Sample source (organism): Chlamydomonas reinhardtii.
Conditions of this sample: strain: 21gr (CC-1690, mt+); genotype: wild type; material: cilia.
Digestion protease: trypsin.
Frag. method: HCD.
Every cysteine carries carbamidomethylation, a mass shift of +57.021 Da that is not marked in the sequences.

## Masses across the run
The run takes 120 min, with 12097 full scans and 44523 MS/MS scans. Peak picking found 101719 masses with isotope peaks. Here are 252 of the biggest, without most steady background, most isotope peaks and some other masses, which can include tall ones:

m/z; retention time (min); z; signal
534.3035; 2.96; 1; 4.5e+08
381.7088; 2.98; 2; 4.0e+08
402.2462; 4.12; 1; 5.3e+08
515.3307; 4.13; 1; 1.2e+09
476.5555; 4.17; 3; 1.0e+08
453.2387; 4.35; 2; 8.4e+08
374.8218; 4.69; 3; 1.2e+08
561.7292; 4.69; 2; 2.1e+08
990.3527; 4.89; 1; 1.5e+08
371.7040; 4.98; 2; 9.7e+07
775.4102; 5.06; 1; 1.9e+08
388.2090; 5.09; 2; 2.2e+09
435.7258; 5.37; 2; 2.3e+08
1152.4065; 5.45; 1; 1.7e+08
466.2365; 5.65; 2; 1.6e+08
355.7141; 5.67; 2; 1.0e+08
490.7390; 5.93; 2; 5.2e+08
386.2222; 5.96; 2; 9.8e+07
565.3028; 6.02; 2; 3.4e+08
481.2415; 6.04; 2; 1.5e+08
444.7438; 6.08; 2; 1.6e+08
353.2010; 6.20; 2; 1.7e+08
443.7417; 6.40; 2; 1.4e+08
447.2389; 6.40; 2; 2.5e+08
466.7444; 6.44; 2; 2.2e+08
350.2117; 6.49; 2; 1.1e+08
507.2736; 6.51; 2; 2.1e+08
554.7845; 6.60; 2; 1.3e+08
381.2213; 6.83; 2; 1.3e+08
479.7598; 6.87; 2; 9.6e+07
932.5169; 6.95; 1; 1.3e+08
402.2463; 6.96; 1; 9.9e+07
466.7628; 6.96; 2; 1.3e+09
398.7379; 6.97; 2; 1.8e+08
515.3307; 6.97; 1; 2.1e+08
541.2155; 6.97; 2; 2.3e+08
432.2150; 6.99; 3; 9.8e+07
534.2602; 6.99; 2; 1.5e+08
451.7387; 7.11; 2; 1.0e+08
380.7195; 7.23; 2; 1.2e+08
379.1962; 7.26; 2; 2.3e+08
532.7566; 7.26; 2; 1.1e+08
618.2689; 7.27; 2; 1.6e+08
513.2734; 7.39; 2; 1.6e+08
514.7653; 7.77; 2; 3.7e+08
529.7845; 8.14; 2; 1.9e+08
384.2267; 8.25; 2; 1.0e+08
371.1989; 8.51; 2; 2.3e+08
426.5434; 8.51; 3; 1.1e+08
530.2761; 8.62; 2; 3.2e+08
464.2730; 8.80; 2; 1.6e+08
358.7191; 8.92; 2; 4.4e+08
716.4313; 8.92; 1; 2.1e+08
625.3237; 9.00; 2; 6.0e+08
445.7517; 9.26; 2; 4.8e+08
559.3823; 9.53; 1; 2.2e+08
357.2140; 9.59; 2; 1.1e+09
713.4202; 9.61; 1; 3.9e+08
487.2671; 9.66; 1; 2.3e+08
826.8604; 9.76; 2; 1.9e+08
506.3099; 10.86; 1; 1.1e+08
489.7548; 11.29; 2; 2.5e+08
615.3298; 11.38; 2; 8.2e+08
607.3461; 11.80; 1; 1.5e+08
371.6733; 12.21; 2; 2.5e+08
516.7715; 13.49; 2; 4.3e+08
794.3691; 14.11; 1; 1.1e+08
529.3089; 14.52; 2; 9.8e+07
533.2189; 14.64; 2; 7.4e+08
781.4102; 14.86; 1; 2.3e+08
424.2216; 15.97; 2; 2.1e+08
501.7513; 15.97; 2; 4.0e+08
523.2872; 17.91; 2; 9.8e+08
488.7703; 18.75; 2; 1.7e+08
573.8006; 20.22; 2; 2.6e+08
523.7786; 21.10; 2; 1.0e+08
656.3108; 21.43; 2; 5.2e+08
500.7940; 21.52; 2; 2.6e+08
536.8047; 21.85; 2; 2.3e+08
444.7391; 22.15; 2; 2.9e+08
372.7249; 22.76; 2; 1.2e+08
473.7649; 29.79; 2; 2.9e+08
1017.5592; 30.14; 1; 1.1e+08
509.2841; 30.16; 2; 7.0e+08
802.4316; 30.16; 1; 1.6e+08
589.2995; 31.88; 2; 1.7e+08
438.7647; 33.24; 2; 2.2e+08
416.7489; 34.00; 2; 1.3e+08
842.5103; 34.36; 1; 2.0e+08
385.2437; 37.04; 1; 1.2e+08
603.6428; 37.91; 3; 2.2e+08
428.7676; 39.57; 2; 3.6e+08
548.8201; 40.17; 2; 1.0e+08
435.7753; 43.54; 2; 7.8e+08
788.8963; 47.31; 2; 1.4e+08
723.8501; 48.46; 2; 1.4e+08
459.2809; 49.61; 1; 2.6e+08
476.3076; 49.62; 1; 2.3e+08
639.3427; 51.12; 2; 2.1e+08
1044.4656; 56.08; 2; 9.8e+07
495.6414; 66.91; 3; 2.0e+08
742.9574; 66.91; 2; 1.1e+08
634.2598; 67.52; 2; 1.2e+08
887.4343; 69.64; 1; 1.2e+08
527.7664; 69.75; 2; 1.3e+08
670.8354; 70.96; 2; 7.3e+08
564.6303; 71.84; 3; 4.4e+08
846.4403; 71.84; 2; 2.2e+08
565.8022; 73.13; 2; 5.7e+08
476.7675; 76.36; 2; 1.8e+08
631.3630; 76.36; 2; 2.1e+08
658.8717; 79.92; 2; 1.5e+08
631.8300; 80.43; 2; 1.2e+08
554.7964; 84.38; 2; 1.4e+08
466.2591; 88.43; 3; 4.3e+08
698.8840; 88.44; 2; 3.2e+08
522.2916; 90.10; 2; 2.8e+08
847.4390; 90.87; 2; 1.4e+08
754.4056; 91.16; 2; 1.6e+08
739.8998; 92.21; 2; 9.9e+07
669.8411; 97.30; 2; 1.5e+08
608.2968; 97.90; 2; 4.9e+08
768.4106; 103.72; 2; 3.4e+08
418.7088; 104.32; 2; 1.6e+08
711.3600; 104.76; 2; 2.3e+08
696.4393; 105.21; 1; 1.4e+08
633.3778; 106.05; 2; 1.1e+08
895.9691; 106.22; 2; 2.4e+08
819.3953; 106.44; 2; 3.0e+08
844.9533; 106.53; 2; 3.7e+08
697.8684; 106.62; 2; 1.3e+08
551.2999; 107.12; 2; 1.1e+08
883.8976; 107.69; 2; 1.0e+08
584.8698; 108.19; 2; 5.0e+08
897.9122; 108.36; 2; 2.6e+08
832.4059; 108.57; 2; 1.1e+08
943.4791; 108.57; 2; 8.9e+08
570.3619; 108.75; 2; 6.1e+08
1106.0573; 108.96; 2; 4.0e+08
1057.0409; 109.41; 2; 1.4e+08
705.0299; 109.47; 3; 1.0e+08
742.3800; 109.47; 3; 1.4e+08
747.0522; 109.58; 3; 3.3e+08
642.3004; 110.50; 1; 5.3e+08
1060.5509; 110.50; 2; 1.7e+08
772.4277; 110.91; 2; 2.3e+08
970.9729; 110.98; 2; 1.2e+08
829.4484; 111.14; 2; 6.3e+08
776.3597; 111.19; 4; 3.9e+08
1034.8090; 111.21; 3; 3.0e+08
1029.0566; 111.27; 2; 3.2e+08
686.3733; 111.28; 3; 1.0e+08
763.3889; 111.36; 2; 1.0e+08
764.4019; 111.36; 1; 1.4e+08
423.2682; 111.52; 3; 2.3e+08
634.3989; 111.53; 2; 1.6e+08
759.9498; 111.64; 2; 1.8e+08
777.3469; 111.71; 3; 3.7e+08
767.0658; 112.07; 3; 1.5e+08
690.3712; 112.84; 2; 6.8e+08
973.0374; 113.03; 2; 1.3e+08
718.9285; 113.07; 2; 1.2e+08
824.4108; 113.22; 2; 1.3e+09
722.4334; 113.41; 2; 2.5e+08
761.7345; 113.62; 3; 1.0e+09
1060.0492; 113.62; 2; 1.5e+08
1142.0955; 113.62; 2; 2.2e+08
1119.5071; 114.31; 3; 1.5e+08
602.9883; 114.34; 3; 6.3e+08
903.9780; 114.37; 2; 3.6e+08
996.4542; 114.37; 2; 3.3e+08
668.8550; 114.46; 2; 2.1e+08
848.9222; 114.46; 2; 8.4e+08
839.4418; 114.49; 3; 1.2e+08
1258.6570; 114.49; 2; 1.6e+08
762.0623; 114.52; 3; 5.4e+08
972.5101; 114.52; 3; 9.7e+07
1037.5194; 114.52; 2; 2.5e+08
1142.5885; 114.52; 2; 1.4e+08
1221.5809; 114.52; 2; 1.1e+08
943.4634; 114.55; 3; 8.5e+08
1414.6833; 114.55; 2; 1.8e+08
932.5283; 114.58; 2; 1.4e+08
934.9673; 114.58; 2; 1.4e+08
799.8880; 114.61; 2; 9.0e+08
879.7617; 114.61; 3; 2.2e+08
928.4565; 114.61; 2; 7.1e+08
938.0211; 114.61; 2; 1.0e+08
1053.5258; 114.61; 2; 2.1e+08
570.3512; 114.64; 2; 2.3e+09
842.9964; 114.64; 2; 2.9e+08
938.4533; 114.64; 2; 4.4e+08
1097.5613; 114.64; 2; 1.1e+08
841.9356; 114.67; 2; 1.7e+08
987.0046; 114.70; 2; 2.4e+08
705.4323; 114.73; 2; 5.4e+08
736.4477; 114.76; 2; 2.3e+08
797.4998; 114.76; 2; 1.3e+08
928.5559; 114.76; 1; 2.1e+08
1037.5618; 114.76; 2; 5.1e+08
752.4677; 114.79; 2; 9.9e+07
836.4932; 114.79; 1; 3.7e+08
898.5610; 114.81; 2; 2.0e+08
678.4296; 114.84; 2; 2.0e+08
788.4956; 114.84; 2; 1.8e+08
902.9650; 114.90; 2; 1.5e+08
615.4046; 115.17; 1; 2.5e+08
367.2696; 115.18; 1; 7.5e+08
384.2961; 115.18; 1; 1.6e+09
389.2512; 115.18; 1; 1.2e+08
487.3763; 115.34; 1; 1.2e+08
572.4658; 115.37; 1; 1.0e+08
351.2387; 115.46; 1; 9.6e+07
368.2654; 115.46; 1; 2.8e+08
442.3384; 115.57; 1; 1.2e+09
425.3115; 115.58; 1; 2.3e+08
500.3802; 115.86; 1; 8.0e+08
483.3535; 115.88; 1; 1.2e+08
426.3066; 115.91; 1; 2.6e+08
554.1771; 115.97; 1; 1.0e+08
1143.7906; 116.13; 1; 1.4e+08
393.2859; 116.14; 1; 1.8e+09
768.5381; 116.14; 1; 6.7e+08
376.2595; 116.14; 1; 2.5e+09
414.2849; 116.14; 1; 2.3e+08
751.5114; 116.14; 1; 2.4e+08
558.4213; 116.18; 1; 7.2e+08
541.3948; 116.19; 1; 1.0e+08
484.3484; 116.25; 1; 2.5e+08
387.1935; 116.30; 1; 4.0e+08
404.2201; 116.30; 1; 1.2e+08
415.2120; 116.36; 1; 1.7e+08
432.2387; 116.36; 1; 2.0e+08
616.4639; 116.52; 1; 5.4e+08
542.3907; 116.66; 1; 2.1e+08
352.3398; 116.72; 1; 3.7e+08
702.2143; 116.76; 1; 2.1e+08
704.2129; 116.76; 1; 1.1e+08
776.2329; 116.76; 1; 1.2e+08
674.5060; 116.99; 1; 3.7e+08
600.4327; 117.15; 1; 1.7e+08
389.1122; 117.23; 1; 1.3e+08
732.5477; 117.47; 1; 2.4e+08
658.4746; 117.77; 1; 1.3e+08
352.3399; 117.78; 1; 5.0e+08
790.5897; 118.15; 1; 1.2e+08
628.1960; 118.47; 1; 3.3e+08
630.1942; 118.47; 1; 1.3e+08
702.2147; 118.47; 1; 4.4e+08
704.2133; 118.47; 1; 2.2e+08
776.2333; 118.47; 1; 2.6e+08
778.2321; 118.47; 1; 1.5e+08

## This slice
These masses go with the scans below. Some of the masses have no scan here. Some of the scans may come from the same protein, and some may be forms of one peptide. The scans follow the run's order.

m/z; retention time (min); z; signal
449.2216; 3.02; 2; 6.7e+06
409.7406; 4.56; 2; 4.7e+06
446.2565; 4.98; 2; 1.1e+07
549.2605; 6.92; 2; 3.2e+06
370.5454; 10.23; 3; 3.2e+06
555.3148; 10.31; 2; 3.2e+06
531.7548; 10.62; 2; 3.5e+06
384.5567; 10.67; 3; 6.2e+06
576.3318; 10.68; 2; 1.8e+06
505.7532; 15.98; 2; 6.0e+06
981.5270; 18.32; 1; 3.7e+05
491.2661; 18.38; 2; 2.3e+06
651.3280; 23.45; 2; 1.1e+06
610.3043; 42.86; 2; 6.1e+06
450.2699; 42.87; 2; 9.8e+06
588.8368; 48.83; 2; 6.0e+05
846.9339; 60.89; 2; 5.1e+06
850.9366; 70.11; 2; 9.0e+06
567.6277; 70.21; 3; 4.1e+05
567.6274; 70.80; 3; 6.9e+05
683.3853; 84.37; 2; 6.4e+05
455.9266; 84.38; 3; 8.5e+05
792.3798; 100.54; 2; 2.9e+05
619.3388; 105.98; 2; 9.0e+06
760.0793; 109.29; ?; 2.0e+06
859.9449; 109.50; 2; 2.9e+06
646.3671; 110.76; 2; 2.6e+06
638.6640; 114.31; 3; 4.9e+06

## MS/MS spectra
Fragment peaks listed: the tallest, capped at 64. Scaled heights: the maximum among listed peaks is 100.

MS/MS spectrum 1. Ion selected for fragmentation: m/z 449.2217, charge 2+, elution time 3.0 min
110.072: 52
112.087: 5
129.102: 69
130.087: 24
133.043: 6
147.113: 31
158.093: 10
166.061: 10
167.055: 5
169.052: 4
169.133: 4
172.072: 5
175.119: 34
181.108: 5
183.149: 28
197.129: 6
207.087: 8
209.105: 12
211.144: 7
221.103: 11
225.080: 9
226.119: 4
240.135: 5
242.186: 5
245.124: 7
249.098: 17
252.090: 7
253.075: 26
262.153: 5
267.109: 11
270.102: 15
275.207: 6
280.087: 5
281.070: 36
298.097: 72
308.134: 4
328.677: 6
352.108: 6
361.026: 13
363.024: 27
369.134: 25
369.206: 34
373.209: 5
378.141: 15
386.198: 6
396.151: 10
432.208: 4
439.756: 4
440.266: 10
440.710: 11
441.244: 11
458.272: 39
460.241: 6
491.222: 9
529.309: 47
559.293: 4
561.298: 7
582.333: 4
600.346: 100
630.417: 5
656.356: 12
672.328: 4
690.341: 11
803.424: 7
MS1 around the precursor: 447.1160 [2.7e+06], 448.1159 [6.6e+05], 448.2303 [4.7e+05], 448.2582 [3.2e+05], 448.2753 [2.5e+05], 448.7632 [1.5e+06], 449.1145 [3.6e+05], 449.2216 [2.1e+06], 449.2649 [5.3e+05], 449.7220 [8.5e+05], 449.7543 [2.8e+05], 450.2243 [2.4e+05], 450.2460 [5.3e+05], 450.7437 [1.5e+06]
Match: CHAAPVSR
Certainty: very high, 99%
Source protein: Uncharacterized protein (CHLRE_04g217914v5, A0A2K3DTF4)
Labelled peaks: [(110.072, "immonium H"), (112.087, "immonium R-NH3"), (133.043, "a1"), (158.093, "y1-NH3"), (169.133, "int(PV-CO)"), (175.119, "y1"), (181.108, "int(HA-CO)"), (197.129, "int(PV)"), (209.105, "int(HA)"), (240.135, "int(AAP)"), (245.124, "y2-NH3"), (262.153, "y2"), (270.102, "a2"), (280.087, "b2-H2O"), (298.097, "b2"), (369.134, "b3"), (369.206, "y7++"), (440.266, "y4-H2O"), (440.710, "p-NH3++"), (441.244, "y4-NH3"), (458.272, "y4"), (529.309, "y5"), (582.333, "y6-H2O"), (600.346, "y6")]

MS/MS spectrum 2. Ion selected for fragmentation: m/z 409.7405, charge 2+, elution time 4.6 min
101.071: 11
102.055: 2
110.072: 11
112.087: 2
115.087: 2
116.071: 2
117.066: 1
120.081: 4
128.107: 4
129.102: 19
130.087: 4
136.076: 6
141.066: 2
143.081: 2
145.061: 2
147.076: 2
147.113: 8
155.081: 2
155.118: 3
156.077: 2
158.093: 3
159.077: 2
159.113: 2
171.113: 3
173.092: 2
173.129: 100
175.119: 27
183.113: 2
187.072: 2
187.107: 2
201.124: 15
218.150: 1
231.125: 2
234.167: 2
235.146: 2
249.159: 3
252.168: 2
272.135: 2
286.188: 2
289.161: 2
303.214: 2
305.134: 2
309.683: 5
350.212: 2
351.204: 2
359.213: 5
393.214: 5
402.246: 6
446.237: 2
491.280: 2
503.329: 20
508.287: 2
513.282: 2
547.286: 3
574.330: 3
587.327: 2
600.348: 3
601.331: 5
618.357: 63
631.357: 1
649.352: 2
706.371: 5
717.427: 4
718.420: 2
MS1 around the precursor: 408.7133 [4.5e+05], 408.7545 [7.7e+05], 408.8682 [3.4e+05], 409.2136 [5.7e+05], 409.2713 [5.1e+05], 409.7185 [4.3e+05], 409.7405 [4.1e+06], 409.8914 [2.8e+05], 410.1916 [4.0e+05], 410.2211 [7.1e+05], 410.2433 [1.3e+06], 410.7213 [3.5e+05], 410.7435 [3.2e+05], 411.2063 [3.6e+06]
Match: TVDSLKR
Certainty: very high, 99%
Source protein: Uncharacterized protein (CHLRE_04g217914v5, A0A2K3DTF4)
Labelled peaks: [(112.087, "immonium R-NH3"), (158.093, "y1-NH3"), (173.129, "a2"), (175.119, "y1"), (183.113, "b2-H2O"), (201.124, "b2"), (252.168, "y4++"), (286.188, "y2-NH3"), (303.214, "y2"), (309.683, "y5++"), (350.212, "y6-H2O++"), (359.213, "y6++"), (503.329, "y4"), (600.348, "y5-H2O"), (601.331, "y5-NH3"), (618.357, "y5"), (717.427, "y6")]

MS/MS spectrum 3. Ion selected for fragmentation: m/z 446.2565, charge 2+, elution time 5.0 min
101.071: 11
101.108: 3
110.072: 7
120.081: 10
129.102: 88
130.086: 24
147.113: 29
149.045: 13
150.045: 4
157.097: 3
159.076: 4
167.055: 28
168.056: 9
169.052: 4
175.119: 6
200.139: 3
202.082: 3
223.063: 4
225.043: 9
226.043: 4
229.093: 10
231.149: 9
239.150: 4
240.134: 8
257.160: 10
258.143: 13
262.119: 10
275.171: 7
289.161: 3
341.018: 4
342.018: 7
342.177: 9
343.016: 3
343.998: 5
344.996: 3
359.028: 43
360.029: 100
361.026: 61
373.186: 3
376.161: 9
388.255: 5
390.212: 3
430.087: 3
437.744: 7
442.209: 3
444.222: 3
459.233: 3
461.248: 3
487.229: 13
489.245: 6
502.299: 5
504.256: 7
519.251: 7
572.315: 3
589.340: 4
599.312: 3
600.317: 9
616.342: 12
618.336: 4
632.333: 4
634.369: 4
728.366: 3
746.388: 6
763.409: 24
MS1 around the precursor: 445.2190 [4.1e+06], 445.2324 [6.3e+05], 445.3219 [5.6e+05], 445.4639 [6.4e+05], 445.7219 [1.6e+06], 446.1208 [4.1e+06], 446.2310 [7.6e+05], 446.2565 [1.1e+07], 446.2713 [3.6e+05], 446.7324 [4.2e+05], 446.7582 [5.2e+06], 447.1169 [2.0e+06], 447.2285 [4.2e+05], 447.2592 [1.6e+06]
Match: KFNNLQK
Certainty: very high, 99%
Source protein: Uncharacterized protein (CHLRE_04g217914v5, A0A2K3DTF4)
Labelled peaks: [(101.071, "immonium Q"), (101.108, "a1"), (120.081, "immonium F"), (129.102, "y1-H2O"), (130.086, "y1-NH3"), (147.113, "y1"), (257.160, "y2-H2O"), (258.143, "y2-NH3"), (275.171, "y2"), (342.177, "int(NNL)"), (373.186, "b3-NH3"), (376.161, "int(FNN)"), (388.255, "y3"), (390.212, "b3"), (437.744, "p-NH3++"), (487.229, "b4-NH3"), (489.245, "int(FNNL)"), (502.299, "y4"), (504.256, "b4"), (599.312, "y5-NH3"), (600.317, "b5-NH3"), (616.342, "y5"), (728.366, "b6-NH3"), (746.388, "y6-NH3"), (763.409, "y6")]

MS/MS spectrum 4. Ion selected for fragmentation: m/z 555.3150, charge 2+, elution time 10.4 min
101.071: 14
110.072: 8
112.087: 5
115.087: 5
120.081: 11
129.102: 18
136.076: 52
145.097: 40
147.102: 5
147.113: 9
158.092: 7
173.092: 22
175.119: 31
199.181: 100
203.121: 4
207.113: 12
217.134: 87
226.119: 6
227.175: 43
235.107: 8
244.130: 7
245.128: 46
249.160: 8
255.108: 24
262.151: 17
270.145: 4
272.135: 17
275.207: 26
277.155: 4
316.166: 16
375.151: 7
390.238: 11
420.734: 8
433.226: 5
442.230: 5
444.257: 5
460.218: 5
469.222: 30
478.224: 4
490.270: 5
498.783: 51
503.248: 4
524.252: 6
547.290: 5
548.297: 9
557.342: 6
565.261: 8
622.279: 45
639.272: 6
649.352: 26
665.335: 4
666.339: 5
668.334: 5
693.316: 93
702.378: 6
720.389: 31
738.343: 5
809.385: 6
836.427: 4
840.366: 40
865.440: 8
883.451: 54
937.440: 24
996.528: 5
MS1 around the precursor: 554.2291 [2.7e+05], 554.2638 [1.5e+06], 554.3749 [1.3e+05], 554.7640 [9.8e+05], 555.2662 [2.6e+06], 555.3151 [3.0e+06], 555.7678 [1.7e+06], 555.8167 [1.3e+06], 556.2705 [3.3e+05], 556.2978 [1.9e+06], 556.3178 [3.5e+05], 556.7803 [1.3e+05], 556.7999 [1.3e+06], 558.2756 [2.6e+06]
Match: LLYATGTDKK
Certainty: very high, 99%
Source protein: Uncharacterized protein (CHLRE_04g217914v5, A0A2K3DTF4)
Labelled peaks: [(129.102, "y1-H2O"), (136.076, "immonium Y"), (147.113, "y1"), (199.181, "a2"), (227.175, "b2"), (275.207, "y2"), (375.151, "int(TGTD)"), (390.238, "b3"), (433.226, "y8-H2O++"), (442.230, "y8++"), (548.297, "y5"), (649.352, "y6"), (702.378, "b7-H2O"), (720.389, "b7"), (865.440, "y8-H2O"), (883.451, "y8"), (996.528, "y9")]

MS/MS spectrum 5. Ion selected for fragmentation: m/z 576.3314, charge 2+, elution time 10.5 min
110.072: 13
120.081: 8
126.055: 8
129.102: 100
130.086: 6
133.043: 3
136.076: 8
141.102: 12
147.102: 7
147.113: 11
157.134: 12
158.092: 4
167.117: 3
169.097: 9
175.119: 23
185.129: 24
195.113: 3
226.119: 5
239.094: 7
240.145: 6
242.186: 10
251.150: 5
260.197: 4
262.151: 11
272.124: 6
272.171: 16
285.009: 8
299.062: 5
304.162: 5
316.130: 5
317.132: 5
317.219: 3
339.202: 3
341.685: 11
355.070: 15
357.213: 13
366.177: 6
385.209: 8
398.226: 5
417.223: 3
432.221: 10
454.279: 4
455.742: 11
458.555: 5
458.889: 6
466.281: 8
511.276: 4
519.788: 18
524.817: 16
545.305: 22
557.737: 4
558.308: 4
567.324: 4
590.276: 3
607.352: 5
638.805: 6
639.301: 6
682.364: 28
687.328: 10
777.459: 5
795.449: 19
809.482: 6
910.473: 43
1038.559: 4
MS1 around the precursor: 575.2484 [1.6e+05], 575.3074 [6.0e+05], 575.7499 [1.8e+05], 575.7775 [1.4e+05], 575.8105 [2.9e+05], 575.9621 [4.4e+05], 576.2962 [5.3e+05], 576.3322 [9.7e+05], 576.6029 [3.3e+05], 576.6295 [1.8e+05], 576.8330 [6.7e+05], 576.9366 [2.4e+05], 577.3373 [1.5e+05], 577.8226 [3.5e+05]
Match: LKDLHLQER
Certainty: very high, 99%
Source protein: Uncharacterized protein (CHLRE_04g217914v5, A0A2K3DTF4)
Labelled peaks: [(110.072, "immonium H"), (158.092, "y1-NH3"), (175.119, "y1"), (242.186, "b2"), (304.162, "y2"), (339.202, "b3-H2O"), (341.685, "y5++"), (357.213, "b3"), (366.177, "int(DLH)"), (398.226, "y6++"), (432.221, "y3"), (455.742, "y7++"), (511.276, "y8-NH3++"), (519.788, "y8++"), (545.305, "y4"), (567.324, "p-H2O++"), (607.352, "b5"), (682.364, "y5"), (795.449, "y6"), (910.473, "y7"), (1038.559, "y8")]

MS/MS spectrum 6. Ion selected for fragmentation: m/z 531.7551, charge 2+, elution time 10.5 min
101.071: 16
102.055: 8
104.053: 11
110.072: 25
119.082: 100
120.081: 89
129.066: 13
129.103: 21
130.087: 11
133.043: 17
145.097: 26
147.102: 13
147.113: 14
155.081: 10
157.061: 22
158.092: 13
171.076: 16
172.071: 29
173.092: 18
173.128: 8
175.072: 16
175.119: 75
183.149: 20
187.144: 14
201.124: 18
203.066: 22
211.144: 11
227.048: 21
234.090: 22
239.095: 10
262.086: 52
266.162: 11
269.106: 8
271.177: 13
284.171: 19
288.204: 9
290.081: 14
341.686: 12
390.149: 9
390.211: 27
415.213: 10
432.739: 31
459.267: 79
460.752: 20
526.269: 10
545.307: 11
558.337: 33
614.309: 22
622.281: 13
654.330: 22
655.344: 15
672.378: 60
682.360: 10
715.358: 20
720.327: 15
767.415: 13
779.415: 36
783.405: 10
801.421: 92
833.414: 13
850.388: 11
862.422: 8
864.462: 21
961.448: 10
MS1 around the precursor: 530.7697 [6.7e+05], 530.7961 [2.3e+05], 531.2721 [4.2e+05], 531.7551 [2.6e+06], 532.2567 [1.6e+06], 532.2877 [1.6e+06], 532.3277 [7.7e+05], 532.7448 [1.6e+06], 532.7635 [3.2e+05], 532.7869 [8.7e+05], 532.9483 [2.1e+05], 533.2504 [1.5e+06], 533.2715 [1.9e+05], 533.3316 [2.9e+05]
Match: TCENVGNLR
Certainty: very high, 99%
Source protein: Uncharacterized protein (CHLRE_04g217914v5, A0A2K3DTF4)
Labelled peaks: [(102.055, "immonium E"), (133.043, "immonium C(cam)"), (158.092, "y1-NH3"), (175.119, "y1"), (234.090, "a2"), (262.086, "b2"), (271.177, "y2-NH3"), (288.204, "y2"), (459.267, "y4"), (558.337, "y5"), (672.378, "y6"), (783.405, "y7-H2O"), (801.421, "y7"), (961.448, "y8")]

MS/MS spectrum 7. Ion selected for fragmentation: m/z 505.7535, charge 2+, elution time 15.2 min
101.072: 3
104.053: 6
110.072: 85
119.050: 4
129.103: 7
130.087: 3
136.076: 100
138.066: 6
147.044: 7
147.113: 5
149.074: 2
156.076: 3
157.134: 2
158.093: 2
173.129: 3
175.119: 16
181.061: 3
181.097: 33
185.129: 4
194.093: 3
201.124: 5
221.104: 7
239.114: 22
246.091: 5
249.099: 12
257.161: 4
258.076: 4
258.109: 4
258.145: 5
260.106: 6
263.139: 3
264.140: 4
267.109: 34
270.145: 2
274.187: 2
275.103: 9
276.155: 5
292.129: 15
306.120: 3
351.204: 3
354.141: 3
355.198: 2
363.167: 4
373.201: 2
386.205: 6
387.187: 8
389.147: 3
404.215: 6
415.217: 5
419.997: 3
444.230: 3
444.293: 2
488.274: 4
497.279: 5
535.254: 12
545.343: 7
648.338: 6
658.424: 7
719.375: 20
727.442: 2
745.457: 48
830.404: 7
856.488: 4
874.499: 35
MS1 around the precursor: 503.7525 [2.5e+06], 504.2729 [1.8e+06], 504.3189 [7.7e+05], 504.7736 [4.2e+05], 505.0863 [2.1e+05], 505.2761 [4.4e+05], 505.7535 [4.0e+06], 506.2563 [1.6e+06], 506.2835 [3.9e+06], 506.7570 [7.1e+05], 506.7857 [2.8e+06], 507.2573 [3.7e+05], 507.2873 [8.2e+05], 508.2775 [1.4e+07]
Match: YQALMQEK
Certainty: very high, 99%
Source protein: Uncharacterized protein (CHLRE_04g217914v5, A0A2K3DTF4)
Labelled peaks: [(101.072, "immonium Q"), (104.053, "immonium M"), (129.103, "y1-H2O"), (130.087, "y1-NH3"), (136.076, "immonium Y"), (147.113, "y1"), (258.145, "y2-H2O"), (275.103, "b2-NH3"), (276.155, "y2"), (292.129, "b2"), (363.167, "b3"), (386.205, "y3-H2O"), (387.187, "y3-NH3"), (389.147, "int(MQE)"), (404.215, "y3"), (415.217, "y7-H2O++"), (444.230, "int(QALM)"), (535.254, "y4"), (648.338, "y5"), (719.375, "y6"), (830.404, "y7-NH3")]

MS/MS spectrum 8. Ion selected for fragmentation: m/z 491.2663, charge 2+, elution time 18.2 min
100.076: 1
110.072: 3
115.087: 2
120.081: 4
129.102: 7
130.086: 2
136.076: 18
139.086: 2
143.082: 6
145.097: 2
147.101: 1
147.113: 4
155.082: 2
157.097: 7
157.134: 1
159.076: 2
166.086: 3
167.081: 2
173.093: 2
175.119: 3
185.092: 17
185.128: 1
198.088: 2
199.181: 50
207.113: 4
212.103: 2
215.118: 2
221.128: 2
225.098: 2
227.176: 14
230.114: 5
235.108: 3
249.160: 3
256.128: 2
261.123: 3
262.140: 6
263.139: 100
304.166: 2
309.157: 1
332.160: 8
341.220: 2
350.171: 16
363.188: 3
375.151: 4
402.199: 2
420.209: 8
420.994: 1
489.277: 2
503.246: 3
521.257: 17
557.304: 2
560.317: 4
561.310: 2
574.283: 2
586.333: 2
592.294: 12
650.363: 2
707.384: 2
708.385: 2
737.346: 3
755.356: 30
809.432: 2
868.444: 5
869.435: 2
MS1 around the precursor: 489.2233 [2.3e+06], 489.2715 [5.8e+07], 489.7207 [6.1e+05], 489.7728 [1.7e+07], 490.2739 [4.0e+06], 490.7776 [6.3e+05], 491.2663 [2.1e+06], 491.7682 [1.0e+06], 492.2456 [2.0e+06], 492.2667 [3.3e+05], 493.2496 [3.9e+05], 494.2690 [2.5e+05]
Against scan 4, this peptide measures about 128.10 Da lighter. The peaks in common include that scan's b2 and y1. Shifted by that mass: scan 4's y5 to 420.209 (y4 here), y6 to 521.257 (y5 here), y8 to 755.356 (y7 here), y9 to 868.444 (y8 here).
Match: LLYATGTDK
Certainty: very high, 99%
Source protein: Uncharacterized protein (CHLRE_04g217914v5, A0A2K3DTF4)
Labelled peaks: [(129.102, "y1-H2O"), (130.086, "y1-NH3"), (136.076, "immonium Y"), (145.097, "int(AT-CO)"), (147.113, "y1"), (155.082, "int(AT-H2O)"), (159.076, "int(TG)"), (173.093, "int(AT)"), (199.181, "a2"), (207.113, "int(YA-CO)"), (212.103, "int(ATG-H2O)"), (227.176, "b2"), (230.114, "int(ATG)"), (235.108, "int(YA)"), (262.140, "y2"), (363.188, "y3"), (375.151, "int(TGTD)"), (402.199, "y4-H2O"), (420.209, "y4"), (503.246, "y5-H2O"), (521.257, "y5"), (574.283, "y6-H2O"), (592.294, "y6"), (737.346, "y7-H2O"), (755.356, "y7"), (868.444, "y8")]

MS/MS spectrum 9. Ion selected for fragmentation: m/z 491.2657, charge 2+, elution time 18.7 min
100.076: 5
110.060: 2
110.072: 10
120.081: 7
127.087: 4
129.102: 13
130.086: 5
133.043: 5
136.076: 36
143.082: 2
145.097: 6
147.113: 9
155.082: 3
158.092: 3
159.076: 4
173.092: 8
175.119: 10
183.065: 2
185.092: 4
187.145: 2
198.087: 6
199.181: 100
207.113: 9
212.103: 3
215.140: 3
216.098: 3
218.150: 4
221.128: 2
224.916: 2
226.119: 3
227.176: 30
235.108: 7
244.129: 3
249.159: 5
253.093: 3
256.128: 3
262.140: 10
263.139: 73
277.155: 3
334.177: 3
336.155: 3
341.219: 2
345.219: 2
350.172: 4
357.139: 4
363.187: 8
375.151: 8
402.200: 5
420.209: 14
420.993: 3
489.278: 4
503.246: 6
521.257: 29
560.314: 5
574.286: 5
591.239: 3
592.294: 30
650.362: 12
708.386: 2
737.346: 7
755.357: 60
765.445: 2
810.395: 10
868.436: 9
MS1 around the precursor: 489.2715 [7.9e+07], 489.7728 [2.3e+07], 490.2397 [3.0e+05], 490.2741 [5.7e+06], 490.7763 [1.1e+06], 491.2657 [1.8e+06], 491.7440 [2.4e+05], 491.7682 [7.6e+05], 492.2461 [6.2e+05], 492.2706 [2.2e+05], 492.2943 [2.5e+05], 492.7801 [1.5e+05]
Same precursor as scan 8. The peaks in common include scan 8's y1, y2, y3, y4, y5, y6, y7 and y8.
Match: LLYATGTDK
Certainty: very high, 99%
Source protein: Uncharacterized protein (CHLRE_04g217914v5, A0A2K3DTF4)
Labelled peaks: [(129.102, "y1-H2O"), (130.086, "y1-NH3"), (136.076, "immonium Y"), (145.097, "int(AT-CO)"), (147.113, "y1"), (155.082, "int(AT-H2O)"), (159.076, "int(TG)"), (173.092, "int(AT)"), (199.181, "a2"), (207.113, "int(YA-CO)"), (227.176, "b2"), (235.108, "int(YA)"), (244.129, "y2-H2O"), (249.159, "int(LY-CO)"), (262.140, "y2"), (277.155, "int(LY)"), (336.155, "int(YAT)"), (363.187, "y3"), (375.151, "int(TGTD)"), (402.200, "y4-H2O"), (420.209, "y4"), (503.246, "y5-H2O"), (521.257, "y5"), (574.286, "y6-H2O"), (592.294, "y6"), (737.346, "y7-H2O"), (755.357, "y7"), (868.436, "y8")]

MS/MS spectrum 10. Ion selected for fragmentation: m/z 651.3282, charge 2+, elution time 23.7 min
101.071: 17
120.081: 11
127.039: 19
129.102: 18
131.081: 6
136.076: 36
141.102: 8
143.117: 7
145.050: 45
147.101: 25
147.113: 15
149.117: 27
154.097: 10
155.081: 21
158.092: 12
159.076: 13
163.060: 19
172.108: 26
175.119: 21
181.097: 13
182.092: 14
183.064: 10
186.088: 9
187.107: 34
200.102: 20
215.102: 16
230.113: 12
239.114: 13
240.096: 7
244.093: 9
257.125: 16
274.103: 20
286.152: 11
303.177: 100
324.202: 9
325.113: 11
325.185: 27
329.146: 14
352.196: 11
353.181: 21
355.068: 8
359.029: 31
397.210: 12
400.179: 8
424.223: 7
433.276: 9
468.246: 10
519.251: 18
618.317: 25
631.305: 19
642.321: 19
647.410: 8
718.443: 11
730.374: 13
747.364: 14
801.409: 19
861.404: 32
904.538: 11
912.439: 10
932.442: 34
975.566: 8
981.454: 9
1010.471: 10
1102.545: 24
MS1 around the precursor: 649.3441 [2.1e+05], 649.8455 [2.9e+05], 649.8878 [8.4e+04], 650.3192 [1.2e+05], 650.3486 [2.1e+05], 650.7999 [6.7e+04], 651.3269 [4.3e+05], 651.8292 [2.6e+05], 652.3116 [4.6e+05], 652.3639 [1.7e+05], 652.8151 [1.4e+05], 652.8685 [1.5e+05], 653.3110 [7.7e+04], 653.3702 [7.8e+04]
Match: QAGLANEVTDQR
Certainty: very high, 99%
Source protein: Uncharacterized protein (CHLRE_04g217914v5, A0A2K3DTF4)
Labelled peaks: [(101.071, "a1"), (158.092, "y1-NH3"), (172.108, "a2"), (175.119, "y1"), (182.092, "b2-H2O"), (186.088, "int(AN)"), (200.102, "b2"), (239.114, "b3-H2O"), (240.096, "b3-NH3"), (244.093, "int(NE)"), (257.125, "b3"), (286.152, "y2-NH3"), (303.177, "y2"), (352.196, "b4-H2O"), (353.181, "b4-NH3"), (519.251, "y4"), (618.317, "y5"), (642.321, "p-H2O++"), (747.364, "y6"), (861.404, "y7"), (932.442, "y8"), (981.454, "b10-H2O"), (1102.545, "y10")]
Further peaks fit a co-eluting peptide: TGDTQAVYASYK (2+, m/z 652.31): y1 147.113, b2 159.076, b3 274.103, y3 397.210, y4 468.246, y5 631.305, y6 730.374, y7 801.409

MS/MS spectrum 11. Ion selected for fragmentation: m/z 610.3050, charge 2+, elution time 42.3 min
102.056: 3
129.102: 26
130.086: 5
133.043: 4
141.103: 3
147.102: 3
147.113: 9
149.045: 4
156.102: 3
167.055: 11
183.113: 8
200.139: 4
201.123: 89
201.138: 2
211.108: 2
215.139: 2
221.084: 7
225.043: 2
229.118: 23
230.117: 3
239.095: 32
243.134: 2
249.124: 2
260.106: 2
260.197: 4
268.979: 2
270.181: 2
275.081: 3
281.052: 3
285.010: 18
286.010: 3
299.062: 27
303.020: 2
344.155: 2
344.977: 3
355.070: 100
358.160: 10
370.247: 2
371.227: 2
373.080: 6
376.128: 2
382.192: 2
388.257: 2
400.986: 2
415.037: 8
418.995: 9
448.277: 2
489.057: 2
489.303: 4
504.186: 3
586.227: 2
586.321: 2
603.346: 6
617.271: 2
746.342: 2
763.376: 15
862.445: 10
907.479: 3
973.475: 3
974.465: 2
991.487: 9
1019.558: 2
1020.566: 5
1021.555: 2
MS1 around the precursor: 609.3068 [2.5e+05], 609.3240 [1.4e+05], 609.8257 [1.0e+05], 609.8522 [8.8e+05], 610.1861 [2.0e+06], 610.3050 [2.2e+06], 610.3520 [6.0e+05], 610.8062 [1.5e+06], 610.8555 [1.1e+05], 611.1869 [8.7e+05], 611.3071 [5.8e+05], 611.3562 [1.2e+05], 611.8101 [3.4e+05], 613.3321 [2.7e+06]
Match: DIEVCNTQIK
Certainty: very high, 99%
Source protein: Uncharacterized protein (CHLRE_04g217914v5, A0A2K3DTF4)
Labelled peaks: [(102.056, "immonium E"), (129.102, "y1-H2O"), (130.086, "y1-NH3"), (133.043, "immonium C(cam)"), (147.113, "y1"), (201.123, "a2"), (211.108, "b2-H2O"), (229.118, "b2"), (260.197, "y2"), (344.155, "int(NTQ)"), (358.160, "b3"), (370.247, "y3-H2O"), (371.227, "y3-NH3"), (376.128, "int(CNT)"), (382.192, "y6++"), (388.257, "y3"), (489.303, "y4"), (504.186, "int(CNTQ)"), (586.321, "y5-NH3"), (603.346, "y5"), (763.376, "y6"), (862.445, "y7"), (973.475, "y8-H2O"), (974.465, "y8-NH3"), (991.487, "y8")]

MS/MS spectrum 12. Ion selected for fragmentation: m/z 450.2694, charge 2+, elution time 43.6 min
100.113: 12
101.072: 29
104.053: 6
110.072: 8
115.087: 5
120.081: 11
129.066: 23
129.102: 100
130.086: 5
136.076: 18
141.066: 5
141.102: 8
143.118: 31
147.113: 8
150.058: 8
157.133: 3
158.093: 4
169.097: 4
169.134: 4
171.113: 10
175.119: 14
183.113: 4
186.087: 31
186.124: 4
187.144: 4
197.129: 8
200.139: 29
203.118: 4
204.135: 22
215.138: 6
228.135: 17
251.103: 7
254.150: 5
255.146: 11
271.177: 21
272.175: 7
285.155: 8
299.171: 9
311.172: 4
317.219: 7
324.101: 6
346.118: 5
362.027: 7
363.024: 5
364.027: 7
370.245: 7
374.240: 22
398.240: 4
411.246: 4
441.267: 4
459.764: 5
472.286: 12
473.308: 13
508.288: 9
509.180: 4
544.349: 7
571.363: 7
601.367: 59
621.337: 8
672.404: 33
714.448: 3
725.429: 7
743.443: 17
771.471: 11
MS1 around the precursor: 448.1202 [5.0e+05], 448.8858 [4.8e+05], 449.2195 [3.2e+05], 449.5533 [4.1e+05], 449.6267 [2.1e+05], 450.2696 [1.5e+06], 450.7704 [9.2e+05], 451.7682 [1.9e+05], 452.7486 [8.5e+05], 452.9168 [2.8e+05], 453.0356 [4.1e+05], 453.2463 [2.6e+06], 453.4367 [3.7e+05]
Match: GAGLGAVGLGK
Certainty: very high, 99%
Source protein: Uncharacterized protein (CHLRE_04g217914v5, A0A2K3DTF4)
Labelled peaks: [(101.072, "a2"), (129.066, "b2"), (129.102, "y1-H2O"), (130.086, "y1-NH3"), (147.113, "y1"), (158.093, "a3"), (186.087, "b3"), (186.124, "y2-H2O"), (204.135, "y2"), (228.135, "int(GLG)"), (271.177, "a4"), (285.155, "int(GAVG)"), (299.171, "b4"), (317.219, "y3"), (374.240, "y4"), (441.267, "p-H2O++"), (473.308, "y5"), (508.288, "b7-H2O"), (544.349, "y6"), (601.367, "y7"), (714.448, "y8"), (771.471, "y9")]

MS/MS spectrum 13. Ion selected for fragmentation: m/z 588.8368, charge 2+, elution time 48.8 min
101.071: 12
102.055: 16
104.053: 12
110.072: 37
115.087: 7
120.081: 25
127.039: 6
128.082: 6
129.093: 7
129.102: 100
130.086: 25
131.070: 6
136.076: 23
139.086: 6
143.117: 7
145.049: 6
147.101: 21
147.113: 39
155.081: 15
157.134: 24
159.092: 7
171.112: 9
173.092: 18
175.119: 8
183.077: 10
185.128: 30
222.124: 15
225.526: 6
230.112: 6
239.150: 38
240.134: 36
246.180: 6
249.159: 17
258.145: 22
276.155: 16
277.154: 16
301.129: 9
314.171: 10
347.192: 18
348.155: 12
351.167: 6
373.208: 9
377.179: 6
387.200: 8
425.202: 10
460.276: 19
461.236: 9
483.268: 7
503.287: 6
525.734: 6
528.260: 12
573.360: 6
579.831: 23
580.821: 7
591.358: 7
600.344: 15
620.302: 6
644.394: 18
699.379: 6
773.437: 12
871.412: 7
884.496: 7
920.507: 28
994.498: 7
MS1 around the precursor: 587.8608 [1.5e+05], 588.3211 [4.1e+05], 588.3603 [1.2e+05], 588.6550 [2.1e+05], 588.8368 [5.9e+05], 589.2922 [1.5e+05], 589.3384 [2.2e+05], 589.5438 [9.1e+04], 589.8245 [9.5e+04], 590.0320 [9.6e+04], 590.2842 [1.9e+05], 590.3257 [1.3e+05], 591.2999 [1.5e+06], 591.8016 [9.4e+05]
Match: QKFEALLAEK
Certainty: very high, 99%
Source protein: Uncharacterized protein (CHLRE_04g217914v5, A0A2K3DTF4)
Labelled peaks: [(101.071, "a1"), (102.055, "immonium E"), (120.081, "immonium F"), (129.102, "y1-H2O"), (130.086, "y1-NH3"), (147.113, "y1"), (239.150, "b2-H2O"), (240.134, "b2-NH3"), (258.145, "y2-H2O"), (276.155, "y2"), (314.171, "int(EAL)"), (347.192, "y3"), (348.155, "int(FEA)"), (387.200, "b3-NH3"), (460.276, "y4"), (461.236, "int(FEAL)"), (573.360, "y5"), (579.831, "p-H2O++"), (644.394, "y6"), (699.379, "b6-H2O"), (773.437, "y7"), (920.507, "y8")]

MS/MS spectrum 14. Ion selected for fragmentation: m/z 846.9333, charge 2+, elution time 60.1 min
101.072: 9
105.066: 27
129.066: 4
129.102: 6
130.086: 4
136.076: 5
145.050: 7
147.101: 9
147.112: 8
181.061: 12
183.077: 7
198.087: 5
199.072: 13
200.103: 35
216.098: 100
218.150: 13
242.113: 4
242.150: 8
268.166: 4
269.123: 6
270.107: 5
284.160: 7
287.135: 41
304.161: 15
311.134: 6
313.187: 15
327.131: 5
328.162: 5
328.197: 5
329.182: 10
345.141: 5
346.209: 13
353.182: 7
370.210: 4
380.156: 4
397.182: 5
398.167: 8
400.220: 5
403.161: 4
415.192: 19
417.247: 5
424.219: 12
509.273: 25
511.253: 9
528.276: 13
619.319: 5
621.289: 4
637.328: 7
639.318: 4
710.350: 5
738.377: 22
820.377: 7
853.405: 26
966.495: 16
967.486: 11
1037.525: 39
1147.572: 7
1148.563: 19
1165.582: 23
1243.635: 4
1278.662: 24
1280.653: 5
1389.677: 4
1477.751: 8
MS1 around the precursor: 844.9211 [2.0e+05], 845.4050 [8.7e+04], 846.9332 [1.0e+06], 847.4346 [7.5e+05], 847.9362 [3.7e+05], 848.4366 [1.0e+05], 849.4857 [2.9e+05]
Match: SQAQLQALDTQYQAK
Certainty: very high, 99%
Source protein: Uncharacterized protein (CHLRE_04g217914v5, A0A2K3DTF4)
Labelled peaks: [(101.072, "immonium Q"), (129.102, "y1-H2O"), (130.086, "y1-NH3"), (136.076, "immonium Y"), (147.112, "y1"), (198.087, "b2-H2O"), (199.072, "b2-NH3"), (200.103, "int(QA)"), (216.098, "b2"), (218.150, "y2"), (242.150, "int(QL)"), (269.123, "b3-H2O"), (270.107, "b3-NH3"), (287.135, "b3"), (313.187, "int(AQL)"), (327.131, "int(DTQ-H2O)"), (328.162, "int(QAQ)"), (328.197, "y3-H2O"), (329.182, "y3-NH3"), (345.141, "int(DTQ)"), (346.209, "y3"), (370.210, "int(QLQ)"), (397.182, "b4-H2O"), (398.167, "b4-NH3"), (415.192, "b4"), (509.273, "y4"), (511.253, "b5-NH3"), (528.276, "b5"), (637.328, "y5"), (710.350, "b7-NH3"), (738.377, "y6"), (853.405, "y7"), (966.495, "y8"), (1037.525, "y9"), (1147.572, "y10-H2O"), (1148.563, "y10-NH3"), (1165.582, "y10"), (1278.662, "y11"), (1477.751, "y13")]

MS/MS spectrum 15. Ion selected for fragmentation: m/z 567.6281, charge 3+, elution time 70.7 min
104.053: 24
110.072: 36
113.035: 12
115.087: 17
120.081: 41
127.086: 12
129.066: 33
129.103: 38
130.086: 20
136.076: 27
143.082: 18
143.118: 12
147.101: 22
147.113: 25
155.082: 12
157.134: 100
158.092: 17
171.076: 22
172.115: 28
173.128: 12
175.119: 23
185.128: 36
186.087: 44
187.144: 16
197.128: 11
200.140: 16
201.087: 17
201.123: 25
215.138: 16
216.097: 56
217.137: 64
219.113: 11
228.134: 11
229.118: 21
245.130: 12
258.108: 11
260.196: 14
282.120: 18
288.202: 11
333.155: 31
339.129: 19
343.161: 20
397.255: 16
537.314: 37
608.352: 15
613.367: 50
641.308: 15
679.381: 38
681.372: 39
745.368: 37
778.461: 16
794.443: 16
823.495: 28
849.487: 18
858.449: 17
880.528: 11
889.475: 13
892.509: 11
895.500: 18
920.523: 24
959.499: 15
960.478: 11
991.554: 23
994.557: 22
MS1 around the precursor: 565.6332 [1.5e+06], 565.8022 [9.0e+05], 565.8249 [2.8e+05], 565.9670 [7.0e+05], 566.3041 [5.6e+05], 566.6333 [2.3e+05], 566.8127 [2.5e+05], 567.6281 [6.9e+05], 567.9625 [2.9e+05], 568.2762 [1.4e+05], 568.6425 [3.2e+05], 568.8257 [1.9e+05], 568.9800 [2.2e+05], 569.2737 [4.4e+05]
Match: TNANLDLTISNM[+15.9949]HLK
Certainty: very high, 99%
Source protein: Uncharacterized protein (CHLRE_04g217914v5, A0A2K3DTF4)
Labelled peaks: [(104.053, "immonium M"), (110.072, "immonium H"), (129.103, "y1-H2O"), (130.086, "y1-NH3"), (147.113, "y1"), (216.097, "b2"), (260.196, "y2"), (397.255, "y3"), (641.308, "y5-NH3"), (681.372, "y6-CH4SO"), (745.368, "y6"), (858.449, "y7"), (895.500, "y8-CH4SO"), (959.499, "y8")]

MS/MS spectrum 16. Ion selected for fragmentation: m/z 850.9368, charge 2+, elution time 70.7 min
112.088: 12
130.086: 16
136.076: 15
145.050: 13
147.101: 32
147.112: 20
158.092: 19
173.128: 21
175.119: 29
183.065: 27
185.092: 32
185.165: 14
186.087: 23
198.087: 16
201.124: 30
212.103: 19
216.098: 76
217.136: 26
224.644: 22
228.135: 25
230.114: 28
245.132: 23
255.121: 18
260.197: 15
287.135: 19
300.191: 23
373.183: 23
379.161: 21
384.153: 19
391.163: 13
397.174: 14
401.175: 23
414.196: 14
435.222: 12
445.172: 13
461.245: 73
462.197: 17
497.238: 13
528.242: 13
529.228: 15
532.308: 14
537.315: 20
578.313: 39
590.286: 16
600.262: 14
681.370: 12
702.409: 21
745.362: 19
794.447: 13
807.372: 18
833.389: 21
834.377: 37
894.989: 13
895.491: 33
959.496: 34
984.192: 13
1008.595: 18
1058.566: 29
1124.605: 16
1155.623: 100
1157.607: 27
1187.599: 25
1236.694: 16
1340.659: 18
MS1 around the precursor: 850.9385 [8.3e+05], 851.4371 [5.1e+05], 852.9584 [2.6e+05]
The same neutral mass as scan 15, at another charge and at about the same time. Recurring here: that scan's b2, y1, y2, y6 and y8.
Match: TNANLDLTISNM[+15.9949]HLK
Certainty: very high, 98%
Source protein: Uncharacterized protein (CHLRE_04g217914v5, A0A2K3DTF4)
Labelled peaks: [(130.086, "y1-NH3"), (147.112, "y1"), (198.087, "b2-H2O"), (216.098, "b2"), (260.197, "y2"), (287.135, "b3"), (373.183, "a4"), (384.153, "b4-NH3"), (401.175, "b4"), (497.238, "b5-NH3"), (681.370, "y6-CH4SO"), (745.362, "y6"), (794.447, "y7-CH4SO"), (895.491, "y8-CH4SO"), (959.496, "y8"), (1187.599, "y10"), (1236.694, "y11-CH4SO")]

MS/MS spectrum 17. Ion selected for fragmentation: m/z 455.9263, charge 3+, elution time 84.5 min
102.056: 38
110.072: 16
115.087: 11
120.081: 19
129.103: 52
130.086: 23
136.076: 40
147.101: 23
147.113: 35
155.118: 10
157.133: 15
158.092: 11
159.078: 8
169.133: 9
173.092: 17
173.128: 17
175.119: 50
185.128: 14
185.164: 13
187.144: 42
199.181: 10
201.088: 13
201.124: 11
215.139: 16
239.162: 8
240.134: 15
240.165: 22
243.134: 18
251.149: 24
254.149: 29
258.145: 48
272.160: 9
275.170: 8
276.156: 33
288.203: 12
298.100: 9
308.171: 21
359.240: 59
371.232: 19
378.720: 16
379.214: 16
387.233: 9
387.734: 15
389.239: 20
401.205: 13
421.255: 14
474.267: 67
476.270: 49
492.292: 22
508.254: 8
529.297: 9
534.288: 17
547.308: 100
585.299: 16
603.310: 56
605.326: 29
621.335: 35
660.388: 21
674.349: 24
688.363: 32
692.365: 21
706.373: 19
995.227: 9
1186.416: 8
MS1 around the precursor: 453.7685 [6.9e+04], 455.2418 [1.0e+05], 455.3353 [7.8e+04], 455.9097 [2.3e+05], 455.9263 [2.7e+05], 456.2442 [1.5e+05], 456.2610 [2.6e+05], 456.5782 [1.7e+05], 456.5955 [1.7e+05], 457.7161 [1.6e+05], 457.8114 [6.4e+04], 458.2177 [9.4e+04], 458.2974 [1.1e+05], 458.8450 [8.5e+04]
Match: KELYATIASLEK
Certainty: very high, 99%
Source protein: Uncharacterized protein (CHLRE_04g217914v5, A0A2K3DTF4)
Labelled peaks: [(102.056, "immonium E"), (129.103, "y1-H2O"), (130.086, "y1-NH3"), (136.076, "immonium Y"), (147.113, "y1"), (240.134, "b2-H2O"), (254.149, "int(IAS-H2O)"), (258.145, "b2"), (272.160, "int(IAS)"), (276.156, "y2"), (371.232, "b3"), (389.239, "y3"), (401.205, "int(ASLE)"), (476.270, "y4"), (529.297, "y5-H2O"), (534.288, "b4"), (547.308, "y5"), (605.326, "b5"), (660.388, "y6"), (688.363, "b6-H2O"), (706.373, "b6")]
Further peaks fit a co-eluting peptide: LHGLAEAAEDALR (3+, m/z 455.91): y1 175.119, b2 251.149, y2 288.203, b3 308.171, y3 359.240, b4 421.255, y4 474.267, b5 492.292, y5 603.310, b6 621.335, y6 674.349

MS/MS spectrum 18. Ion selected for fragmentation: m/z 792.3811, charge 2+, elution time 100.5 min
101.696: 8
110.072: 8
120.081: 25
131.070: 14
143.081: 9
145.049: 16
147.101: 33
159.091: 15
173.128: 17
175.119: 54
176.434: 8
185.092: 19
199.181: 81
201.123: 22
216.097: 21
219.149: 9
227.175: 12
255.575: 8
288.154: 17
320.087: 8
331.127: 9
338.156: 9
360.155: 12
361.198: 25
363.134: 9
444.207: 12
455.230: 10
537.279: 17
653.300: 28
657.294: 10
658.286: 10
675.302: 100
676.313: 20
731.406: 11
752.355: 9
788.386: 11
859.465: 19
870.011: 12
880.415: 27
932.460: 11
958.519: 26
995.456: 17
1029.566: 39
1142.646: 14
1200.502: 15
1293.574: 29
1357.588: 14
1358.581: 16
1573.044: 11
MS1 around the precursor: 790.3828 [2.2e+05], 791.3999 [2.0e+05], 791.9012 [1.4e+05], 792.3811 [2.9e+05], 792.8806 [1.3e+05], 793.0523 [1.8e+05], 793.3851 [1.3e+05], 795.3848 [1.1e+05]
Match: LISAGM[+15.9949]DGAVYEWR
Certainty: high, 90%
Source protein: Uncharacterized protein (CHLRE_04g217914v5, A0A2K3DTF4)
Labelled peaks: [(159.091, "immonium W"), (175.119, "y1"), (199.181, "a2"), (216.097, "int(SAG)"), (227.175, "b2"), (361.198, "y2"), (363.134, "int(SAGM[+15.9949])"), (653.300, "y4"), (995.456, "y8"), (1357.588, "y12"), (1358.581, "y12 isotope")]

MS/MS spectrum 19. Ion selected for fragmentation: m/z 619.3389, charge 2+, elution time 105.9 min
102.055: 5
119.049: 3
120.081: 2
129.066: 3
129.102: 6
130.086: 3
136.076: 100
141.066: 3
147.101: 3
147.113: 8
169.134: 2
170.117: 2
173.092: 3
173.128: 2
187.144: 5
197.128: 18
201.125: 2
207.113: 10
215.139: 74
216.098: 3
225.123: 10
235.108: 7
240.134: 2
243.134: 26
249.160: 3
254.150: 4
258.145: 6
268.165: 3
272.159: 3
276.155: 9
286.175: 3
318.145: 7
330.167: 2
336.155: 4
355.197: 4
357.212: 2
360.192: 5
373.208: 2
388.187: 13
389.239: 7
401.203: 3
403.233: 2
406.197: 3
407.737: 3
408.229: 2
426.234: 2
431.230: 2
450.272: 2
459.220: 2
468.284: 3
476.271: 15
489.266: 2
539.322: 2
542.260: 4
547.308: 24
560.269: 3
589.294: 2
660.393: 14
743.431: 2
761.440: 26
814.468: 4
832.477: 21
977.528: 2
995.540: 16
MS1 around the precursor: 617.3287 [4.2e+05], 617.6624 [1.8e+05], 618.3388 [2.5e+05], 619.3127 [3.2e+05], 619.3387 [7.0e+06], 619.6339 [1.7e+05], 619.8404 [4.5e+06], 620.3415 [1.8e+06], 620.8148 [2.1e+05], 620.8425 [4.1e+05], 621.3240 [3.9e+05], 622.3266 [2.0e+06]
Relative to scan 17, the neutral mass is about 128.09 Da lighter. Shared peaks include that scan's y1, y2, y3, y4, y5 and y6. Shifted by that mass: scan 17's b3 to 243.134 (b2 here), b4 to 406.197 (b3 here).
Match: ELYATIASLEK
Certainty: very high, 99%
Source protein: Uncharacterized protein (CHLRE_04g217914v5, A0A2K3DTF4)
Labelled peaks: [(102.055, "a1"), (129.102, "y1-H2O"), (130.086, "y1-NH3"), (136.076, "immonium Y"), (147.113, "y1"), (173.092, "int(AT)"), (173.128, "int(SL-CO)"), (201.125, "int(SL)"), (207.113, "int(YA-CO)"), (215.139, "a2"), (225.123, "b2-H2O"), (235.108, "int(YA)"), (243.134, "b2"), (254.150, "int(IAS-H2O)"), (258.145, "y2-H2O"), (268.165, "int(ATI-H2O)"), (272.159, "int(IAS)"), (276.155, "y2"), (286.175, "int(ATI)"), (318.145, "int(YAT-H2O)"), (330.167, "int(SLE)"), (336.155, "int(YAT)"), (357.212, "int(ATIA)"), (373.208, "int(TIAS)"), (388.187, "b3-H2O"), (389.239, "y3"), (401.203, "int(ASLE)"), (406.197, "b3"), (407.737, "y8-H2O++"), (408.229, "y8-NH3++"), (459.220, "b4-H2O"), (476.271, "y4"), (489.266, "y9-H2O++"), (547.308, "y5"), (560.269, "b5-H2O"), (660.393, "y6"), (743.431, "y7-H2O"), (761.440, "y7"), (814.468, "y8-H2O"), (832.477, "y8"), (977.528, "y9-H2O"), (995.540, "y9")]

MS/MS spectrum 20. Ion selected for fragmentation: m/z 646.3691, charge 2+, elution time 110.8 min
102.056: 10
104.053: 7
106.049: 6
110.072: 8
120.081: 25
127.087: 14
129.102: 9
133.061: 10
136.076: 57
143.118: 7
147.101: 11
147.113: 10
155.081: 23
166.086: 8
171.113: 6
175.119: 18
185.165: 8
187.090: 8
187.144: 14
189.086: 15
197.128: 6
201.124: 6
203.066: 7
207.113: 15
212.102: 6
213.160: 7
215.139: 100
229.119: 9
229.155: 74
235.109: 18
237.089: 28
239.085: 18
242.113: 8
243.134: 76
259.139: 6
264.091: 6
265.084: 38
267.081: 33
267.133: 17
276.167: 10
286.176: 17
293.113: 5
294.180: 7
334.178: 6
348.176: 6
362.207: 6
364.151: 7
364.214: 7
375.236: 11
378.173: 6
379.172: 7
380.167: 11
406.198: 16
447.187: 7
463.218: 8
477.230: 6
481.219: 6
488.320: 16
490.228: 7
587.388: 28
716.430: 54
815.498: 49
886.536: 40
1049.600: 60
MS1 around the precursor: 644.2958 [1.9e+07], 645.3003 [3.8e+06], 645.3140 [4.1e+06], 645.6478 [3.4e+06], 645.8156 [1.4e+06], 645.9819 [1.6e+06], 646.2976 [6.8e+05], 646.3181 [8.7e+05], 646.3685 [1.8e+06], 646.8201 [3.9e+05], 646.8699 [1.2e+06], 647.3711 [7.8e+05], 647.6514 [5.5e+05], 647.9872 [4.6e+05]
Match: LEYAVEVLVTR
Certainty: very high, 99%
Source protein: Uncharacterized protein (CHLRE_04g217914v5, A0A2K3DTF4)
Labelled peaks: [(102.056, "immonium E"), (136.076, "immonium Y"), (143.118, "int(AV-CO)"), (171.113, "int(AV)"), (175.119, "y1"), (185.165, "int(VL-CO)"), (201.124, "int(VT)"), (207.113, "int(YA-CO)"), (213.160, "int(VL)"), (215.139, "a2"), (229.119, "int(VE)"), (235.109, "int(YA)"), (243.134, "b2"), (259.139, "y2-NH3"), (276.167, "y2"), (293.113, "int(EY)"), (334.178, "int(YAV)"), (364.151, "int(EYA)"), (375.236, "y3"), (406.198, "b3"), (463.218, "int(EYAV)"), (477.230, "b4"), (488.320, "y4"), (587.388, "y5"), (716.430, "y6"), (815.498, "y7"), (886.536, "y8"), (1049.600, "y9")]

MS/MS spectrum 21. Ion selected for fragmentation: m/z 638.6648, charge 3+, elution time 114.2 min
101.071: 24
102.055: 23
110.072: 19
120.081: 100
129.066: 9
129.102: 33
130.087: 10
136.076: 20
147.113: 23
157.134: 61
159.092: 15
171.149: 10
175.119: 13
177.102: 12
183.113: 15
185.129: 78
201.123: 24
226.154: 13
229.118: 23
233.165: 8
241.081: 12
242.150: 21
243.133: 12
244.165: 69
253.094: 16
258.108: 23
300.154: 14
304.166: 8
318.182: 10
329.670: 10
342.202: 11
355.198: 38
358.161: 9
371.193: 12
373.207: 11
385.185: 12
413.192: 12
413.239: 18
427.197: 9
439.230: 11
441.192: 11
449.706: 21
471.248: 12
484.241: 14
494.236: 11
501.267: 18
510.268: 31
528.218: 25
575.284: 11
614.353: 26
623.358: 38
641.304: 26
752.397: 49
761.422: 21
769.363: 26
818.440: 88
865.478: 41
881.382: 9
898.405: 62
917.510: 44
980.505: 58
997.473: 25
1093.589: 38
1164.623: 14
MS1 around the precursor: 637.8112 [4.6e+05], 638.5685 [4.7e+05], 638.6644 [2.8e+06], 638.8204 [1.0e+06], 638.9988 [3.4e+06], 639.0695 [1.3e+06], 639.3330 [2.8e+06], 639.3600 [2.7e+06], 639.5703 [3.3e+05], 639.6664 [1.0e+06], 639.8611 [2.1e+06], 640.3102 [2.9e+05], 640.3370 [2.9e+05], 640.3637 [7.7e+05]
Match: FQHDLQEVVGFLQEPK
Certainty: very high, 99%
Source protein: Uncharacterized protein (CHLRE_04g217914v5, A0A2K3DTF4)
Labelled peaks: [(101.071, "immonium Q"), (102.055, "immonium E"), (110.072, "immonium H"), (120.081, "immonium F"), (129.102, "y1-H2O"), (130.087, "y1-NH3"), (147.113, "y1"), (201.123, "int(DL-CO)"), (226.154, "y2-H2O"), (229.118, "int(DL)"), (242.150, "int(LQ)"), (244.165, "y2"), (253.094, "int(HD)"), (258.108, "int(QE)"), (304.166, "int(VGF)"), (318.182, "int(GFL)"), (355.198, "y3-H2O"), (371.193, "int(LQE)"), (373.207, "y3"), (385.185, "b6++"), (413.192, "b3"), (441.192, "b7-NH3++"), (449.706, "b7++"), (484.241, "y4-NH3"), (494.236, "int(QHDL)"), (501.267, "y4"), (528.218, "b4"), (614.353, "y5"), (641.304, "b5"), (761.422, "y6"), (769.363, "b6"), (818.440, "y7"), (881.382, "b7-NH3"), (898.405, "b7"), (917.510, "y8"), (997.473, "b8")]
Further peaks fit a co-eluting peptide: LALDLEIATYR (2+, m/z 639.36): y1 175.119, b2 185.129, b4 413.239, y3 439.230, y4 510.268, y6 752.397, y7 865.478, y8 980.505, y9 1093.589, y10 1164.623

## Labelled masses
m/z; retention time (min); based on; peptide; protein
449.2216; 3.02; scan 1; CHAAPVSR; Uncharacterized protein (A0A2K3DTF4)
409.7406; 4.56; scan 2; TVDSLKR; Uncharacterized protein (A0A2K3DTF4)
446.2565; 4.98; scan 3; KFNNLQK; Uncharacterized protein (A0A2K3DTF4)
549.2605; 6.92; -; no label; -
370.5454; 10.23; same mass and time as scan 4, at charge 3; LLYATGTDKK; Uncharacterized protein (A0A2K3DTF4)
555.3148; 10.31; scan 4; LLYATGTDKK; Uncharacterized protein (A0A2K3DTF4)
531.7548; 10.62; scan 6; TCENVGNLR; Uncharacterized protein (A0A2K3DTF4)
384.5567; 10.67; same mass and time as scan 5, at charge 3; LKDLHLQER; Uncharacterized protein (A0A2K3DTF4)
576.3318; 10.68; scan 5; LKDLHLQER; Uncharacterized protein (A0A2K3DTF4)
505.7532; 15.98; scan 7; YQALMQEK; Uncharacterized protein (A0A2K3DTF4)
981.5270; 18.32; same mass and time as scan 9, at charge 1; LLYATGTDK; Uncharacterized protein (A0A2K3DTF4)
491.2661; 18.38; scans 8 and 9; LLYATGTDK; Uncharacterized protein (A0A2K3DTF4)
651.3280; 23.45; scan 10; QAGLANEVTDQR; Uncharacterized protein (A0A2K3DTF4)
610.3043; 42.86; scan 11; DIEVCNTQIK; Uncharacterized protein (A0A2K3DTF4)
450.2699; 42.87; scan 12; GAGLGAVGLGK; Uncharacterized protein (A0A2K3DTF4)
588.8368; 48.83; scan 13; QKFEALLAEK; Uncharacterized protein (A0A2K3DTF4)
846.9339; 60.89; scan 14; SQAQLQALDTQYQAK; Uncharacterized protein (A0A2K3DTF4)
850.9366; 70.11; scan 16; TNANLDLTISNM[+15.9949]HLK; Uncharacterized protein (A0A2K3DTF4)
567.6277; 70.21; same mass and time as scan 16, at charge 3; TNANLDLTISNM[+15.9949]HLK; Uncharacterized protein (A0A2K3DTF4)
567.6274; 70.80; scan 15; TNANLDLTISNM[+15.9949]HLK; Uncharacterized protein (A0A2K3DTF4)
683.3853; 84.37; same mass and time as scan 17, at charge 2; KELYATIASLEK; Uncharacterized protein (A0A2K3DTF4)
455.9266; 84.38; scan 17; KELYATIASLEK; Uncharacterized protein (A0A2K3DTF4)
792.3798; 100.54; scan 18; LISAGM[+15.9949]DGAVYEWR; Uncharacterized protein (A0A2K3DTF4)
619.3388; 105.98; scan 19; ELYATIASLEK; Uncharacterized protein (A0A2K3DTF4)
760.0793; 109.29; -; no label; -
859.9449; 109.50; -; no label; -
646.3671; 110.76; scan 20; LEYAVEVLVTR; Uncharacterized protein (A0A2K3DTF4)
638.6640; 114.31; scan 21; FQHDLQEVVGFLQEPK; Uncharacterized protein (A0A2K3DTF4)

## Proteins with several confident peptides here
- Scans 1, 2, 3, 4, 5, 6, 7, 8, 9, 10, 11, 12, 13, 14, 15, 16, 17, 18, 19, 20 and 21: 19 peptides of Uncharacterized protein (CHLRE_04g217914v5, A0A2K3DTF4). These scans cover residues 454-462, 480-493, 521-530, 592-599, 639-649, 679-687, 704-713, 731-745, 753-760, 870-886, 893-904, 982-1008, 1021-1036, 1077-1083 and 1122-1132 of its 1316 residues.